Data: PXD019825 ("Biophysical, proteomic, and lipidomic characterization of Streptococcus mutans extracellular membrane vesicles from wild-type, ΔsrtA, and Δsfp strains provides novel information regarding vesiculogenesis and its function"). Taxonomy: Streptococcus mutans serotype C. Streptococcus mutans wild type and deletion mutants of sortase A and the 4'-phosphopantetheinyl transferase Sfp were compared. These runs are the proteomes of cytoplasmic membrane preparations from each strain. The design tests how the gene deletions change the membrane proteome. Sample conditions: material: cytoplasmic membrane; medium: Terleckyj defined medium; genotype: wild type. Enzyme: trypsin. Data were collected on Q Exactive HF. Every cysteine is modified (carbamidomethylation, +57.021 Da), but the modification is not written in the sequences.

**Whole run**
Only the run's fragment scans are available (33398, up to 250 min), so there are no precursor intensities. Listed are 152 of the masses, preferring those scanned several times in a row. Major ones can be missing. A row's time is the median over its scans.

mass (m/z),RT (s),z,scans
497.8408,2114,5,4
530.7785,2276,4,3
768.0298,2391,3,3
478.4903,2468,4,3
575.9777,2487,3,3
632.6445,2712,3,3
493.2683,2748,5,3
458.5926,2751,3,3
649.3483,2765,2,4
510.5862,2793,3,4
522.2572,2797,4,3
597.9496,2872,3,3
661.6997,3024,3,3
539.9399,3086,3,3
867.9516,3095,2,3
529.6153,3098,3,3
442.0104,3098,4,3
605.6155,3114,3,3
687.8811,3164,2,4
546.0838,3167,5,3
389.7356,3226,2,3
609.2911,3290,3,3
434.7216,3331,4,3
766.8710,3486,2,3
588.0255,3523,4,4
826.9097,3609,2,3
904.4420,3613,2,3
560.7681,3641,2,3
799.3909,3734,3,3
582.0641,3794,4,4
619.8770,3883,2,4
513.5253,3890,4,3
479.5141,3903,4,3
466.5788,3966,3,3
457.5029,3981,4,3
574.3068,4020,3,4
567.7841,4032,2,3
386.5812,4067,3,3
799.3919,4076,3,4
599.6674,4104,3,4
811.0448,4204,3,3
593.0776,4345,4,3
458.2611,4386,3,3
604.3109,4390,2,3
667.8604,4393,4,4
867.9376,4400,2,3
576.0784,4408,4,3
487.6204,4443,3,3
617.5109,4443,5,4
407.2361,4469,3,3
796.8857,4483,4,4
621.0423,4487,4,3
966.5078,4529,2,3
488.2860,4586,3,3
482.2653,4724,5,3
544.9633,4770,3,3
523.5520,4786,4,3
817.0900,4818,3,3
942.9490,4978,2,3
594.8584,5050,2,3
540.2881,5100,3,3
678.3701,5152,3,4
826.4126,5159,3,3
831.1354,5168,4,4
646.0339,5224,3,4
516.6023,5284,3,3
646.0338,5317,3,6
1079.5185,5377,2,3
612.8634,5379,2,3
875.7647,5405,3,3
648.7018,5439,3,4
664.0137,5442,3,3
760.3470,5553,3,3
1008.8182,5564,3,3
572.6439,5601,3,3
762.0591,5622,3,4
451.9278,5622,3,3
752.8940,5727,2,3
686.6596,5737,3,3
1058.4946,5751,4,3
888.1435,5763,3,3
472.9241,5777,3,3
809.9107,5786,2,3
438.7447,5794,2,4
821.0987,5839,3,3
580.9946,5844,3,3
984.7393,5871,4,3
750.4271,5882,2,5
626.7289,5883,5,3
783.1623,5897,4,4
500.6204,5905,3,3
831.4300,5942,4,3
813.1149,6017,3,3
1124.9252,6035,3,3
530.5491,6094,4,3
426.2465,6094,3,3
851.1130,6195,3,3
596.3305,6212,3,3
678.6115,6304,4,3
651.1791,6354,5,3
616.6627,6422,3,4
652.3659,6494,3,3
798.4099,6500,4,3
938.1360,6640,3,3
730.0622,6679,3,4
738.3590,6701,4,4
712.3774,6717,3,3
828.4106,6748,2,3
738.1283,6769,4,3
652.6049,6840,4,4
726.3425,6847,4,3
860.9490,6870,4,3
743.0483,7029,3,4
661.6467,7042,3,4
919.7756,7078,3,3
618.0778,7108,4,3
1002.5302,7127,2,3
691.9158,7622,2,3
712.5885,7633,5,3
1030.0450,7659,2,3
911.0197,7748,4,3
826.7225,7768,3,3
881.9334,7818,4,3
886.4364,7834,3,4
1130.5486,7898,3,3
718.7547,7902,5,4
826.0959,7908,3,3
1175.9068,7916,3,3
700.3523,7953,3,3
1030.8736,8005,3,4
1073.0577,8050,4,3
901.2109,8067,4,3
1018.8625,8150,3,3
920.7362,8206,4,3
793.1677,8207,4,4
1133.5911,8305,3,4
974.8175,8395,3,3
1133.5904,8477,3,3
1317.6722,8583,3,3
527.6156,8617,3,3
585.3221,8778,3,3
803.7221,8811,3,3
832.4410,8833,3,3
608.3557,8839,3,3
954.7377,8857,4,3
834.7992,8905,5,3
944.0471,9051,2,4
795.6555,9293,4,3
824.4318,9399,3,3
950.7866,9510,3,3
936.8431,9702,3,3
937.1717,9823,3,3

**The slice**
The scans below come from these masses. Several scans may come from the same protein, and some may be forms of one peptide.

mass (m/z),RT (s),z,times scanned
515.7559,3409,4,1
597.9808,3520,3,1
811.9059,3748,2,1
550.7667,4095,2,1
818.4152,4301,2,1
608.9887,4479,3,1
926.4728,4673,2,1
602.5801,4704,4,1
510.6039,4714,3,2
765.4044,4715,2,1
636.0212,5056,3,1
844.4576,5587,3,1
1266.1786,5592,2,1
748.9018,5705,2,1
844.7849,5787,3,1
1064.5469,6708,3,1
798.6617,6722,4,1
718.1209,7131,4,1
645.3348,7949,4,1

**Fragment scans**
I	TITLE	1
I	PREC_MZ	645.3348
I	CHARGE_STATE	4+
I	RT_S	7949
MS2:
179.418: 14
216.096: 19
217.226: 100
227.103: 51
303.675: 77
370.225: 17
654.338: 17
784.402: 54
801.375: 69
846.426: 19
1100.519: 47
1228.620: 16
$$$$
Best candidate: ASFYTIASGLPELKDAISQYFEK
Assignment confidence: toss-up
Alternatives: none
Identified fragments: {"internal ASG": 216.10, "y13^2+": 784.40, "y6": 801.38, "y9": 1100.52, "y10": 1228.62}

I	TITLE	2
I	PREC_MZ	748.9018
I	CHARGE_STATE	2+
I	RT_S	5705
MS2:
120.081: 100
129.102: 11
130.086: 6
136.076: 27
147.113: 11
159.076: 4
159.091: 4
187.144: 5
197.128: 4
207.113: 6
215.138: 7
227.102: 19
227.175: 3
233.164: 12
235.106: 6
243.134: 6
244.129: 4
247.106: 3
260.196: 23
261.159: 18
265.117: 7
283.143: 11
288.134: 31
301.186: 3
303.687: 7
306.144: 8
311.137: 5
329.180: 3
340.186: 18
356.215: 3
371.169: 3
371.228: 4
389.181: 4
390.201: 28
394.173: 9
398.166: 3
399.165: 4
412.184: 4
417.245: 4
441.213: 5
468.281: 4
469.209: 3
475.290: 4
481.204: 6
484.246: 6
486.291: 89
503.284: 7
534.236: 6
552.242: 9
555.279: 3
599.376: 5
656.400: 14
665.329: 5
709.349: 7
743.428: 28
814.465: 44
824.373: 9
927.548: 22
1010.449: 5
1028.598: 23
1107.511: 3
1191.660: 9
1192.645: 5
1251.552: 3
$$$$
Best candidate: ASFYTIASGLPELK
Assignment confidence: near certain
Alternatives: none
Identified fragments: {"Imm-F": 120.08, "y1-H2O": 129.10, "y1-NH3": 130.09, "Imm-Y": 136.08, "y1": 147.11, "b2": 159.08, "internal TI-CO": 187.14, "internal TI-H2O": 197.13, "internal SF-CO": 207.11, "internal TI": 215.14, "internal PE": 227.10, "internal SF": 235.11, "internal EL": 243.13, "internal YT-H2O": 247.11, "y2": 260.20, "internal YT": 265.12, "internal FY-CO": 283.14, "b3-H2O": 288.13, "b3": 306.14, "internal FY": 311.14, "internal IASG": 329.18, "internal LPE": 340.19, "y3-H2O": 371.23, "internal FYT-H2O": 394.17, "internal FYT": 412.18, "a4": 441.21, "y4-H2O": 468.28, "b4": 469.21, "y4": 486.29, "b5-H2O": 552.24, "y5": 599.38, "y6": 656.40, "b6-H2O": 665.33, "y7": 743.43, "y8": 814.47, "y9": 927.55, "y10": 1028.60, "y11": 1191.66}

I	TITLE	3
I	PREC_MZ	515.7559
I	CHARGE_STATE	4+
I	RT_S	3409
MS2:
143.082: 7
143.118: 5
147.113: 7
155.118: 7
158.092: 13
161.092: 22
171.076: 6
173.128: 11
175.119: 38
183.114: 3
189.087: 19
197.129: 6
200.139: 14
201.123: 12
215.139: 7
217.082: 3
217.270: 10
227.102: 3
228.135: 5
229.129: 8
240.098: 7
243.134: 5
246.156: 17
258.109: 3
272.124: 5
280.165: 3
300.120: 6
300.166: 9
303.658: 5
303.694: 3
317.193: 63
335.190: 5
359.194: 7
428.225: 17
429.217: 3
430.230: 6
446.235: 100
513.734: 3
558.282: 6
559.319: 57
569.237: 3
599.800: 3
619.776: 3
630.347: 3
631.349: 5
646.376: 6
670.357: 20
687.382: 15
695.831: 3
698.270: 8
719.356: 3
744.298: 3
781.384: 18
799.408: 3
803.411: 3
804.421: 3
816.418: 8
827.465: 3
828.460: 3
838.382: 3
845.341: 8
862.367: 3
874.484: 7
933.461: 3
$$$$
Best candidate: TSEENHFKATVEQLEAAR
Assignment confidence: near certain
Alternatives: none
Identified fragments: {"internal AA": 143.08, "y1-NH3": 158.09, "a2": 161.09, "b2-H2O": 171.08, "internal TV-CO": 173.13, "y1": 175.12, "internal TV-H2O": 183.11, "b2": 189.09, "internal KA": 200.14, "internal TV": 201.12, "internal LE-CO": 215.14, "internal SE": 217.08, "y2-NH3": 229.13, "internal EQ-H2O": 240.10, "internal LE": 243.13, "y2": 246.16, "internal EQ": 258.11, "internal EAA": 272.12, "y5^2+": 280.17, "b3-H2O": 300.12, "y3-NH3": 300.17, "y3": 317.19, "y6-H2O^2+": 335.19, "y4-H2O": 428.23, "y4": 446.24, "b9-H2O^2+": 513.73, "y5": 559.32, "y6-NH3": 670.36, "y6": 687.38, "b6": 698.27, "y7": 816.42, "b7": 845.34}

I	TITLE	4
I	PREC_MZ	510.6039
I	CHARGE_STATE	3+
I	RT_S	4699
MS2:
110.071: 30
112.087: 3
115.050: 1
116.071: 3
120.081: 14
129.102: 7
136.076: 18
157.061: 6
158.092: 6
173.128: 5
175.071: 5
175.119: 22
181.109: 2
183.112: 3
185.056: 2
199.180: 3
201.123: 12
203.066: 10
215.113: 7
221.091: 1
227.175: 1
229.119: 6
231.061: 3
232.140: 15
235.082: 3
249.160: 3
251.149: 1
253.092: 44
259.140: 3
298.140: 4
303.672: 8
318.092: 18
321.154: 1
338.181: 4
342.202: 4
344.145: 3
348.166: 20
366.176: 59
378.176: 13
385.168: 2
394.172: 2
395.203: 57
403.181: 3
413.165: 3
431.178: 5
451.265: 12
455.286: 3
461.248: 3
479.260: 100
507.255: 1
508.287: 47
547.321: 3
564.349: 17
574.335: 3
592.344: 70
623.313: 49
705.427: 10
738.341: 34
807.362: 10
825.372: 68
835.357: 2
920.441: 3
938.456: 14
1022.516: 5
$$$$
Best candidate: HDILILSDDIYGR
Assignment confidence: near certain
Alternatives: none
Identified fragments: {"Imm-H": 110.07, "Imm-R-NH3": 112.09, "Imm-Y": 136.08, "y1-NH3": 158.09, "internal LS-CO": 173.13, "internal SD-CO": 175.07, "y1": 175.12, "internal LS-H2O": 183.11, "internal SD-H2O": 185.06, "internal IL-CO": 199.18, "internal LS": 201.12, "internal SD": 203.07, "y2-NH3": 215.11, "internal YG": 221.09, "internal IL": 227.18, "internal DI": 229.12, "internal DD": 231.06, "y2": 232.14, "b2-H2O": 235.08, "b2": 253.09, "internal SDD": 318.09, "a3": 338.18, "internal DIL": 342.20, "internal DDI": 344.15, "b3-H2O": 348.17, "b3": 366.18, "y3-NH3": 378.18, "y3": 395.20, "internal LSDD": 431.18, "a4": 451.27, "internal DILI": 455.29, "b4-H2O": 461.25, "b4": 479.26, "y4": 508.29, "a5": 564.35, "b5-H2O": 574.34, "b5": 592.34, "y5": 623.31, "b6": 705.43, "y6": 738.34, "y7-H2O": 807.36, "y7": 825.37, "y8-H2O": 920.44, "y8": 938.46, "b9": 1022.52}

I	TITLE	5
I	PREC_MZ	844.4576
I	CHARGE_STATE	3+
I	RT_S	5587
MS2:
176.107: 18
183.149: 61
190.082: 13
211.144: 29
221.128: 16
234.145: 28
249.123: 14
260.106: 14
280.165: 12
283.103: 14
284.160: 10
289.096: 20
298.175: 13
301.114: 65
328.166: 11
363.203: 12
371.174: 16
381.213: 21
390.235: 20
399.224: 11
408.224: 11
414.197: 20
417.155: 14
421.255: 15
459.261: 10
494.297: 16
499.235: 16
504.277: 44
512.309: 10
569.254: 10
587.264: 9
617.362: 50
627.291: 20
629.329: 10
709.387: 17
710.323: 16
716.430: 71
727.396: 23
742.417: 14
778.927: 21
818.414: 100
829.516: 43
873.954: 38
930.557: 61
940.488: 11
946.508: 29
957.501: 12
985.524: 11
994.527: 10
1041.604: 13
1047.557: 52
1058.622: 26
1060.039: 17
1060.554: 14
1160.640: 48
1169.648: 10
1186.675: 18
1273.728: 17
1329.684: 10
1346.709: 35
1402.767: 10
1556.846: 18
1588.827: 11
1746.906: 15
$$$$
Best candidate: FTPISTISQPICQQTIVINGVSK
Assignment confidence: near certain
Alternatives: none
Identified fragments: {"a2": 221.13, "y2": 234.15, "b2": 249.12, "internal PIS-H2O": 280.17, "internal PIS": 298.18, "b3-H2O": 328.17, "internal PIC": 371.17, "y4": 390.24, "internal TPIS": 399.22, "internal CQQ": 417.16, "b4": 459.26, "internal QPIC": 499.24, "y5": 504.28, "internal PISTI": 512.31, "y6": 617.36, "internal PICQQ": 627.29, "b6-H2O": 629.33, "y7": 716.43, "b7-H2O": 742.42, "y14^2+": 778.93, "y8": 829.52, "y9": 930.56, "b9-H2O": 957.50, "y10": 1058.62, "y11-NH3": 1169.65, "y11": 1186.68, "y12-NH3": 1329.68, "y12": 1346.71, "y14": 1556.85}
Probable second peptide in the scan: DGQIMQIGTGEEILTKPANDFVR (3+), giving b3 301.11, b4 414.20, y3 421.26, y7 818.41, y8 946.51, y9 1047.56, y10 1160.64, y11 1273.73, y12 1402.77, y14 1588.83, y16 1746.91

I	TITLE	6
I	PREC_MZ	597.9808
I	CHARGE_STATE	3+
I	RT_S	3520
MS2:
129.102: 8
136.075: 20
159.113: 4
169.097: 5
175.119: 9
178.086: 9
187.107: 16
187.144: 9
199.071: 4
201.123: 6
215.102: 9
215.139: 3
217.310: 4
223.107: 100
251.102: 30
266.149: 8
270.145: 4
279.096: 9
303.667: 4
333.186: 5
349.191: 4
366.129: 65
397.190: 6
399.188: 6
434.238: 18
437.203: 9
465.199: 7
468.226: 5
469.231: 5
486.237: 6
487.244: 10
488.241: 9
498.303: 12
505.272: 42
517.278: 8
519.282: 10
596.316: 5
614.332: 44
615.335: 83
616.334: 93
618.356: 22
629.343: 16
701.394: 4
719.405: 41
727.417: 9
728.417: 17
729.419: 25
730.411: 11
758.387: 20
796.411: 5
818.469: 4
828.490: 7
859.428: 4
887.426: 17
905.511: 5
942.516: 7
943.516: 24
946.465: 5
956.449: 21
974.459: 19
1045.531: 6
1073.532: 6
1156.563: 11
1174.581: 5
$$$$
Best candidate: RVLEMEESVTLATSAR
Assignment confidence: near certain
Alternatives: none
Identified fragments: {"y1": 175.12, "y3": 333.19, "y4": 434.24, "y5-NH3": 488.24, "b4": 498.30, "y5": 505.27, "y6": 618.36, "b5": 629.34, "y7-H2O": 701.39, "y7": 719.41, "b6": 758.39, "y8": 818.47, "a7": 859.43, "b7": 887.43, "y9": 905.51, "a8": 946.47, "b8-H2O": 956.45, "b8": 974.46, "a9": 1045.53, "b9": 1073.53, "b10-H2O": 1156.56, "b10": 1174.58}

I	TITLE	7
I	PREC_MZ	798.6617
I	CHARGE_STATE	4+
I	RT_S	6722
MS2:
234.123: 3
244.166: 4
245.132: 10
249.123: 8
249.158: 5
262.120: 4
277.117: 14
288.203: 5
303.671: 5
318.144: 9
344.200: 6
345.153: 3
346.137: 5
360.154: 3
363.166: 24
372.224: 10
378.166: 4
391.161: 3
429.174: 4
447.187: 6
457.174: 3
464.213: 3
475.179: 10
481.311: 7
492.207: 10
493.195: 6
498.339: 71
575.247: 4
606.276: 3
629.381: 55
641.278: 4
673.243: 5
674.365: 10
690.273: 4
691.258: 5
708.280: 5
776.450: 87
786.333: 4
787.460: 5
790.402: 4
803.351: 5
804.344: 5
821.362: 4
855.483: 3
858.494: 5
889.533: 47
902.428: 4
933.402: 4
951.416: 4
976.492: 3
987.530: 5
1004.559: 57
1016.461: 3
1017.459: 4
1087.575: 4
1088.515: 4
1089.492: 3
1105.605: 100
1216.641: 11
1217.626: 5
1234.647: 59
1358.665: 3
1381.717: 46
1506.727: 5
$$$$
Best candidate: MIVLNSPSNPTGMIYSKEELEAIGNWAVK
Assignment confidence: toss-up
Alternatives: none
Identified fragments: {"b2": 245.13, "b3": 344.20, "y6": 674.37, "y7": 787.46, "y8": 858.49, "y9": 987.53}

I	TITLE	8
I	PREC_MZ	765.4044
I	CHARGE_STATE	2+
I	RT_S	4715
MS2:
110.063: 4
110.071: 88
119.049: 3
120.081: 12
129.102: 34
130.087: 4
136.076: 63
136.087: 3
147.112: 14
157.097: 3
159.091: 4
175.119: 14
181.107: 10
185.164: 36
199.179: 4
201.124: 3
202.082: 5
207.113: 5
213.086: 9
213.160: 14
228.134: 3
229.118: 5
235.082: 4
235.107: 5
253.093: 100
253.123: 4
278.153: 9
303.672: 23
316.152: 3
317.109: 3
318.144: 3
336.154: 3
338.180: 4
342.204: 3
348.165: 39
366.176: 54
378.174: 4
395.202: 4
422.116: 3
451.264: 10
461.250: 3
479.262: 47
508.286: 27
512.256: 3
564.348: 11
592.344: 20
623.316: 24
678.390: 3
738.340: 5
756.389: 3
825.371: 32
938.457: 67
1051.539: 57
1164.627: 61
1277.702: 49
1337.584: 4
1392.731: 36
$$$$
The same neutral mass as scan 4, in a different charge state and at about the same time. Shared peaks include scan 4's b5, y1, y3, y4, y5, y6, y7 and y8.
Best candidate: HDILILSDDIYGR
Assignment confidence: near certain
Alternatives: none
Identified fragments: {"Imm-H": 110.07, "Imm-Y": 136.08, "y1": 175.12, "internal LS": 201.12, "internal DI": 229.12, "b2-H2O": 235.08, "b2": 253.09, "internal LSD": 316.15, "a3": 338.18, "internal DIL": 342.20, "b3-H2O": 348.17, "b3": 366.18, "y3-NH3": 378.17, "y3": 395.20, "a4": 451.26, "b4-H2O": 461.25, "b4": 479.26, "y4": 508.29, "a5": 564.35, "b5": 592.34, "y5": 623.32, "y6": 738.34, "prec-H2O^2+": 756.39, "y7": 825.37, "y8": 938.46, "y9": 1051.54, "y10": 1164.63, "y11": 1277.70, "y12": 1392.73}

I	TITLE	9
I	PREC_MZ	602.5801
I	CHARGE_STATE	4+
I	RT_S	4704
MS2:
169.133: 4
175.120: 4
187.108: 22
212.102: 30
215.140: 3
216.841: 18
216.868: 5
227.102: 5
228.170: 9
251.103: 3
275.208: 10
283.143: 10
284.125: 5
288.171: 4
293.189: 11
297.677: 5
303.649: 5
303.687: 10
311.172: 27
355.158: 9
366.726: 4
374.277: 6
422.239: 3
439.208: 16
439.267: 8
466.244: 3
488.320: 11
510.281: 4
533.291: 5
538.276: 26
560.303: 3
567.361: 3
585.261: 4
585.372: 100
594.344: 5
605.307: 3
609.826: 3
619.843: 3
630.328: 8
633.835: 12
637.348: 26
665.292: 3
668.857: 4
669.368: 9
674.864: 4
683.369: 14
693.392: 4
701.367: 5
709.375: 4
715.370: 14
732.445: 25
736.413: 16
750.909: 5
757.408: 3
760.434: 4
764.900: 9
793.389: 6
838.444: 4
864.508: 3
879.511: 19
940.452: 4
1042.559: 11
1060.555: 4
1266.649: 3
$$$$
Best candidate: VPGFHVVKPEGAFYFFPNVKK
Assignment confidence: near certain
Alternatives: none
Identified fragments: {"a2": 169.13, "internal PN": 212.10, "internal PE": 227.10, "internal VK": 228.17, "y2": 275.21, "internal PEG": 284.13, "y5^2+": 293.19, "internal PNV": 311.17, "internal PEGA": 355.16, "y6^2+": 366.73, "y3": 374.28, "internal PGFH": 439.21, "internal PNVK": 439.27, "y4": 488.32, "a5": 510.28, "b5": 538.28, "y5": 585.37, "b6": 637.35, "internal PEGAFY": 665.29, "b13-NH3^2+": 674.86, "b13^2+": 683.37, "y12-NH3^2+": 715.37, "y6": 732.45, "b7": 736.41, "b14^2+": 764.90, "b15^2+": 838.44, "b8": 864.51, "y7": 879.51, "y8": 1042.56}

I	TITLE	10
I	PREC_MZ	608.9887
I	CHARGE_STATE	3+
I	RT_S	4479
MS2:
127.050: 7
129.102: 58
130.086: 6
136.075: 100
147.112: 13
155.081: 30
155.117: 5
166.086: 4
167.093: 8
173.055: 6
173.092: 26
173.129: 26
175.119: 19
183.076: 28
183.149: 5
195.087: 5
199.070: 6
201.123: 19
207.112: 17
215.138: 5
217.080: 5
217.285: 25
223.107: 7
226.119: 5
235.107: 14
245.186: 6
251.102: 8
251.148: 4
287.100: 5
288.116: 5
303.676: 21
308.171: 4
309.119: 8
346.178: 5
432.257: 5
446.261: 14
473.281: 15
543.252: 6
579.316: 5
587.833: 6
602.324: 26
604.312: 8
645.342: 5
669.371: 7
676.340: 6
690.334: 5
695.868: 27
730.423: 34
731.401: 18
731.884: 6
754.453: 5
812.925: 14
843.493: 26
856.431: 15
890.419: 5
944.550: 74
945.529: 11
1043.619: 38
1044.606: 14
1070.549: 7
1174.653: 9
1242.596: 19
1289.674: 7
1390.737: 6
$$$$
Best candidate: LSYATDMVTLKEAINR
Assignment confidence: near certain
Alternatives: none
Identified fragments: {"Imm-Y": 136.08, "internal AT-H2O": 155.08, "internal AT": 173.09, "a2": 173.13, "y1": 175.12, "internal TD-H2O": 199.07, "b2": 201.12, "internal YA-CO": 207.11, "internal TL": 215.14, "internal TD": 217.08, "internal SY-CO": 223.11, "internal YA": 235.11, "internal SY": 251.10, "internal ATD": 288.12, "b3-H2O": 346.18, "y4": 473.28, "y10-NH3^2+": 579.32, "y10^2+": 587.83, "y5": 602.32, "y11^2+": 645.34, "y12^2+": 695.87, "y6": 730.42, "y13^2+": 731.40, "y14^2+": 812.93, "y7": 843.49, "y15^2+": 856.43, "y8": 944.55, "y9": 1043.62, "y10": 1174.65, "y11": 1289.67, "y12": 1390.74}

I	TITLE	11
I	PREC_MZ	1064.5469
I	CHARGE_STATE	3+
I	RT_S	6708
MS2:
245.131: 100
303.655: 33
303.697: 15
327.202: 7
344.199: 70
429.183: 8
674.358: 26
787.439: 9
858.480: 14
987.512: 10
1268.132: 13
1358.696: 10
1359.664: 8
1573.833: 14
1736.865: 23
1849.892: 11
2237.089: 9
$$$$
Best candidate: MIVLNSPSNPTGMIYSKEELEAIGNWAVK
Assignment confidence: very likely
Alternatives: none
Identified fragments: {"b2": 245.13, "internal VLN": 327.20, "b3": 344.20, "y6": 674.36, "y7": 787.44, "y8": 858.48, "y9": 987.51, "y12": 1358.70, "y25-NH3^2+": 1359.66, "y14": 1573.83, "y15": 1736.87}

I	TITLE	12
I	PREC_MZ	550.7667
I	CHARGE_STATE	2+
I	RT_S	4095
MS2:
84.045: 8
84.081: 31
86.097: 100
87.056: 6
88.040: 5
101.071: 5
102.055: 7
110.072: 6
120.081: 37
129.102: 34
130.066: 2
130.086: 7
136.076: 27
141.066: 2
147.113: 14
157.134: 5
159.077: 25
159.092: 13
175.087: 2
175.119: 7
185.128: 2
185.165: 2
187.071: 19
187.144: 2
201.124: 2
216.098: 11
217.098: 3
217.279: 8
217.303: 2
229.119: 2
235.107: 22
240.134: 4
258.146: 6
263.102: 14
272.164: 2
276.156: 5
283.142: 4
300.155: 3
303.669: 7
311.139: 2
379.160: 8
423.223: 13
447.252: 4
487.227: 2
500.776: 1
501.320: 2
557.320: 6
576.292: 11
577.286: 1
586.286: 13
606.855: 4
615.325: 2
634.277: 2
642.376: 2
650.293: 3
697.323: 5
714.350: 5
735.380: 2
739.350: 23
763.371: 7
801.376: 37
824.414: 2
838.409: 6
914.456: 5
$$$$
Best candidate: DAISQYFEK
Assignment confidence: near certain
Alternatives: none
Identified fragments: {"Imm-E-H2O": 84.05, "Imm-K-NH3": 84.08, "Imm-L/I": 86.10, "a1": 88.04, "Imm-Q": 101.07, "Imm-E": 102.06, "Imm-F": 120.08, "y1-H2O": 129.10, "y1-NH3": 130.09, "Imm-Y": 136.08, "y1": 147.11, "internal AI-CO": 157.13, "a2": 159.08, "internal AI": 185.13, "b2": 187.07, "internal IS": 201.12, "internal SQ": 216.10, "y2-H2O": 258.15, "a3": 272.16, "y2": 276.16, "internal YF-CO": 283.14, "b3": 300.16, "internal YF": 311.14, "internal SQY": 379.16, "y3": 423.22, "y4": 586.29, "y5-NH3": 697.32, "y5": 714.35, "y6": 801.38, "y7": 914.46}

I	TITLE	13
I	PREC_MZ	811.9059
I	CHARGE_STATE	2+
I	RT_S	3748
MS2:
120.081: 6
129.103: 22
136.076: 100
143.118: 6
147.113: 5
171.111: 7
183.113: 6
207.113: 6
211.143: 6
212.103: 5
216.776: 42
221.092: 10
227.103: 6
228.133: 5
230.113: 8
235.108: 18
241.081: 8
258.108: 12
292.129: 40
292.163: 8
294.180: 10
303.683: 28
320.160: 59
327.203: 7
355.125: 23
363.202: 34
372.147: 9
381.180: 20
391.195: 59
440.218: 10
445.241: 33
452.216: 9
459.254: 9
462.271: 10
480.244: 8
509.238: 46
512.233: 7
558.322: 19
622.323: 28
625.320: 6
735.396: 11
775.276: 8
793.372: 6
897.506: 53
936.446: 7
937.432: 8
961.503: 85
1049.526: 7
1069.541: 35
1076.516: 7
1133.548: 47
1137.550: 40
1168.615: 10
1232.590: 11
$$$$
Best candidate: VGYAVGDPEIIGAM(ox)SK
Assignment confidence: near certain
Alternatives: none
Identified fragments: {"a2": 129.10, "Imm-Y": 136.08, "internal AV-CO": 143.12, "y1": 147.11, "internal AV": 171.11, "internal YA-CO": 207.11, "internal GY": 221.09, "internal PE": 227.10, "internal AVG": 228.13, "internal YA": 235.11, "internal GYA": 292.13, "a3": 292.16, "b3": 320.16, "a4": 363.20, "y3": 381.18, "b4": 391.20, "y5-CH4SO": 445.24, "y4": 452.22, "y5": 509.24, "y6-CH4SO": 558.32, "y6": 622.32, "y9-CH4SO": 897.51, "y9": 961.50, "y11": 1133.55, "y12-CH4SO": 1168.62}

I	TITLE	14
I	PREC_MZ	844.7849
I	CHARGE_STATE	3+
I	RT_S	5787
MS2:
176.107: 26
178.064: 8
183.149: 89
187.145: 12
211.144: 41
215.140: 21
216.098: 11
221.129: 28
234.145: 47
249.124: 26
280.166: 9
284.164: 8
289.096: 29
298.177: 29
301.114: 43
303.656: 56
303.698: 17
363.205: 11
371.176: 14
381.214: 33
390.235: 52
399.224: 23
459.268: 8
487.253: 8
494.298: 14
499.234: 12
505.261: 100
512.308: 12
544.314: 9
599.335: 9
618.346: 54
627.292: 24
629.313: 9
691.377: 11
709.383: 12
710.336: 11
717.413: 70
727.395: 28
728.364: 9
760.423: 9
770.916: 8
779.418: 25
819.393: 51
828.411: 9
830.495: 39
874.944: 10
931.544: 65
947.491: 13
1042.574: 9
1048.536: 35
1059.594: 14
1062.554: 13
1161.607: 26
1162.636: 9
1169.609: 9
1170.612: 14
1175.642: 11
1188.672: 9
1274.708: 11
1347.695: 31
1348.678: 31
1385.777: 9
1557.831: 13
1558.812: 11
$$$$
Against scan 5, the neutral mass is about 0.98 Da heavier. Recurring here: that scan's b2, y2 and y4. Moved by the same mass: that scan's y5 to 505.26, y6 to 618.35, y7 to 717.41, y8 to 830.50, y9 to 931.54.
Best candidate: FTPISTISQPICQQTIVIN(deam)GVSK
Assignment confidence: near certain
Alternatives: none
Identified fragments: {"internal PI-CO": 183.15, "internal TI-CO": 187.15, "internal PI": 211.14, "internal TI": 215.14, "internal SQ": 216.10, "a2": 221.13, "y2": 234.15, "b2": 249.12, "internal PIS-H2O": 280.17, "internal CQ": 289.10, "internal PIS": 298.18, "internal PIC": 371.18, "y4": 390.24, "internal TPIS": 399.22, "y5-H2O": 487.25, "internal QPIC": 499.23, "y5": 505.26, "internal PISTI": 512.31, "internal PISTIS": 599.34, "y6": 618.35, "internal PICQQ": 627.29, "y7": 717.41, "b7": 760.42, "y14^2+": 779.42, "y8": 830.50, "y9": 931.54, "y10-NH3": 1042.57, "y10": 1059.59, "y12": 1347.70, "y14": 1557.83}

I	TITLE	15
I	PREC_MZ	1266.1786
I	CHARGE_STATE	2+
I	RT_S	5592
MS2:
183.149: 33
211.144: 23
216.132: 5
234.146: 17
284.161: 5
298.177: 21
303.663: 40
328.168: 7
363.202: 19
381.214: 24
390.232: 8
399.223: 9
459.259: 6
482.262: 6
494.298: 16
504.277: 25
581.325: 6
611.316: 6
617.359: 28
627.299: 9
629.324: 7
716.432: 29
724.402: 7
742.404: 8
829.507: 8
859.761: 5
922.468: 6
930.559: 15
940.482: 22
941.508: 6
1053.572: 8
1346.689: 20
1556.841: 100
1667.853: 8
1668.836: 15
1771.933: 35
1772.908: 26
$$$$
The same neutral mass as scan 5, at another charge and at about the same time. Shared peaks include that scan's y2, y4, y5, y6, y7, y8, y9 and y14.
Best candidate: FTPISTISQPICQQTIVINGVSK
Assignment confidence: near certain
Alternatives: none
Identified fragments: {"internal PI-CO": 183.15, "internal PI": 211.14, "y2-H2O": 216.13, "y2": 234.15, "internal PIS": 298.18, "b3-H2O": 328.17, "y4": 390.23, "internal TPIS": 399.22, "b4": 459.26, "y5": 504.28, "y6": 617.36, "b6-H2O": 629.32, "y7": 716.43, "b7-H2O": 742.40, "y8": 829.51, "y9": 930.56, "y14": 1556.84, "y16": 1771.93}

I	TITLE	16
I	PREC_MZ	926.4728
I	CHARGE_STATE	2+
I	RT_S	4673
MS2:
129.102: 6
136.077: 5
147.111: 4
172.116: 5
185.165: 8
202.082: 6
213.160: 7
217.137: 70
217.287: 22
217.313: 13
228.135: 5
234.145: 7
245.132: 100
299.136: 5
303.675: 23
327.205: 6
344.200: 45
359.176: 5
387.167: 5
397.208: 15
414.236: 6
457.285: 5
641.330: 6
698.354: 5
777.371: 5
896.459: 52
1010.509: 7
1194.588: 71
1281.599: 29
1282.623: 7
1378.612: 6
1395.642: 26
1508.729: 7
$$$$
Against scan 11, this peptide measures about 1339.69 Da lighter. The peaks in common include scan 11's b2 and b3. Shifted by that mass: that scan's y14 to 234.15 (y2 here).
Best candidate: MIVLNSPSNPTGMIYSK
Assignment confidence: near certain
Alternatives: none
Identified fragments: {"y1-H2O": 129.10, "Imm-Y": 136.08, "y1": 147.11, "internal IV-CO": 185.17, "internal NS": 202.08, "internal IV": 213.16, "a2": 217.14, "internal LN": 228.14, "y2": 234.15, "b2": 245.13, "internal NSP": 299.14, "internal VLN": 327.21, "b3": 344.20, "internal PTGM": 387.17, "y3": 397.21, "internal VLNS": 414.24, "b4": 457.29, "y5": 641.33, "y6": 698.35, "y8": 896.46, "y9": 1010.51, "y11": 1194.59, "y12": 1281.60, "y13-NH3": 1378.61, "y13": 1395.64, "y14": 1508.73}

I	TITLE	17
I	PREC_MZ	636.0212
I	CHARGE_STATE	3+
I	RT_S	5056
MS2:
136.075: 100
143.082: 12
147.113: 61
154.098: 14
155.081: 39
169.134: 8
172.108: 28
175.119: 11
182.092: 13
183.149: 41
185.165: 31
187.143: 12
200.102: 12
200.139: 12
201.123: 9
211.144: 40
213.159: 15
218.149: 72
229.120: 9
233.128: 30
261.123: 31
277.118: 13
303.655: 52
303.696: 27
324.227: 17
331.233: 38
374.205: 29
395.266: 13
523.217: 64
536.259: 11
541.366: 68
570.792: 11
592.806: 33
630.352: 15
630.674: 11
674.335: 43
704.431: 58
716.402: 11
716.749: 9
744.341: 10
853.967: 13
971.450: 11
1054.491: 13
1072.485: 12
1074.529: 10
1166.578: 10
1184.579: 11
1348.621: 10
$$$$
Best candidate: QAFEERLNTIYPLLAK
Assignment confidence: very likely
Alternatives: none
Identified fragments: {"Imm-Y": 136.08, "y1": 147.11, "a2": 172.11, "b2-H2O": 182.09, "internal PL-CO": 183.15, "b2": 200.10, "y2-H2O": 200.14, "y2-NH3": 201.12, "internal PL": 211.14, "y2": 218.15, "internal YP-CO": 233.13, "internal YP": 261.12, "internal FE": 277.12, "internal PLL": 324.23, "y3": 331.23, "internal IYP": 374.21, "internal PLLA": 395.27, "b9-H2O^2+": 536.26, "y5": 541.37, "b10-H2O^2+": 592.81, "b11-H2O^2+": 674.34, "y6": 704.43, "y14^2+": 853.97, "b8-NH3": 971.45}

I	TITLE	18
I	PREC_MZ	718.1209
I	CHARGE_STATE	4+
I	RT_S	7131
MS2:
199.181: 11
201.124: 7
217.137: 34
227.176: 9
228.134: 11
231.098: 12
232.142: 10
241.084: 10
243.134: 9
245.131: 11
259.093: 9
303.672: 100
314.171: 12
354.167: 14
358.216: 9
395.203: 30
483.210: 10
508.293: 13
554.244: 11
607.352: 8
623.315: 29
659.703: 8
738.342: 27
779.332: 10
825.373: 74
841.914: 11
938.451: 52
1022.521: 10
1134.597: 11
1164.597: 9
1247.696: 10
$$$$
Compared with scan 8, this peptide measures about 1339.66 Da heavier. The peaks in common include scan 8's y3, y4, y5, y6, y7 and y8.
Best candidate: EELEAIGNWAVKHDILILSDDIYGR
Assignment confidence: very likely
Alternatives: none
Identified fragments: {"internal IL-CO": 199.18, "internal LS": 201.12, "internal IL": 227.18, "a2": 231.10, "y2": 232.14, "b2-H2O": 241.08, "internal EL": 243.13, "b2": 259.09, "internal LEA": 314.17, "b3-H2O": 354.17, "y3": 395.20, "b4-H2O": 483.21, "y4": 508.29, "b5-H2O": 554.24, "y5": 623.32, "y6": 738.34, "y7": 825.37, "y8": 938.45}

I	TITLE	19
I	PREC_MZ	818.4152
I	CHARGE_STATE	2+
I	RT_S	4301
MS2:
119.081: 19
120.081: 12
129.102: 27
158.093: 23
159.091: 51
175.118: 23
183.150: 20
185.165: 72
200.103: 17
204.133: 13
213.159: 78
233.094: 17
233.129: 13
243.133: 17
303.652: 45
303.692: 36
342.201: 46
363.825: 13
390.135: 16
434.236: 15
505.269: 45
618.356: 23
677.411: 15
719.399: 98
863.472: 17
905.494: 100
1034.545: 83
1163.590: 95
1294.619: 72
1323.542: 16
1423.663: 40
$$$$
Compared with scan 6, this peptide measures about 156.10 Da lighter. Recurring here: scan 6's y1, y4, y5, y6, y7 and y9. Moved by the same mass: scan 6's b4 to 342.20 (b3 here).
Best candidate: VLEMEESVTLATSAR
Assignment confidence: near certain
Alternatives: none
Identified fragments: {"y1-NH3": 158.09, "y1": 175.12, "a2": 185.17, "b2": 213.16, "internal LE": 243.13, "b3": 342.20, "y4": 434.24, "y5": 505.27, "y6": 618.36, "y7": 719.40, "y9": 905.49, "y10": 1034.55, "y11": 1163.59, "y12": 1294.62, "y13": 1423.66}

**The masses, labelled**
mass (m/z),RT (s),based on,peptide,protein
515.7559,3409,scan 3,TSEENHFKATVEQLEAAR,aspB
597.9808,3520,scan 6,RVLEMEESVTLATSAR,aspB
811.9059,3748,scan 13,VGYAVGDPEIIGAM(ox)SK,aspB
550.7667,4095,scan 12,DAISQYFEK,aspB
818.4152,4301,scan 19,VLEMEESVTLATSAR,aspB
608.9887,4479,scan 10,LSYATDMVTLKEAINR,aspB
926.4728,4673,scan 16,MIVLNSPSNPTGMIYSK,aspB
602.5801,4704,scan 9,VPGFHVVKPEGAFYFFPNVKK,aspB
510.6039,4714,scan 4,HDILILSDDIYGR,aspB
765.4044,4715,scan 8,HDILILSDDIYGR,aspB
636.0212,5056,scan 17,QAFEERLNTIYPLLAK,aspB
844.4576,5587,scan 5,FTPISTISQPICQQTIVINGVSK,aspB
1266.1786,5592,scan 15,FTPISTISQPICQQTIVINGVSK,aspB
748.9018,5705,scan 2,ASFYTIASGLPELK,aspB
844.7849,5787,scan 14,FTPISTISQPICQQTIVIN(deam)GVSK,aspB
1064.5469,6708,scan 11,MIVLNSPSNPTGMIYSKEELEAIGNWAVK,a variant or close relative of aspB
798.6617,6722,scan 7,MIVLNSPSNPTGMIYSKEELEAIGNWAVK (uncertain),"a variant or close relative of aspB, if the peptide is right"
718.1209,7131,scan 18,EELEAIGNWAVKHDILILSDDIYGR,a variant or close relative of aspB
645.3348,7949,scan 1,ASFYTIASGLPELKDAISQYFEK (uncertain),"aspB, if the peptide is right"

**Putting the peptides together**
- Scans 2, 3, 4, 5, 6, 8, 9, 10, 11, 12, 13, 14, 15, 16, 17, 18 and 19: 14 peptides of Asparagine--oxo-acid transaminase (aspB, Q8DTM1) or of its close relatives. Scans 1 and 7 may belong here too.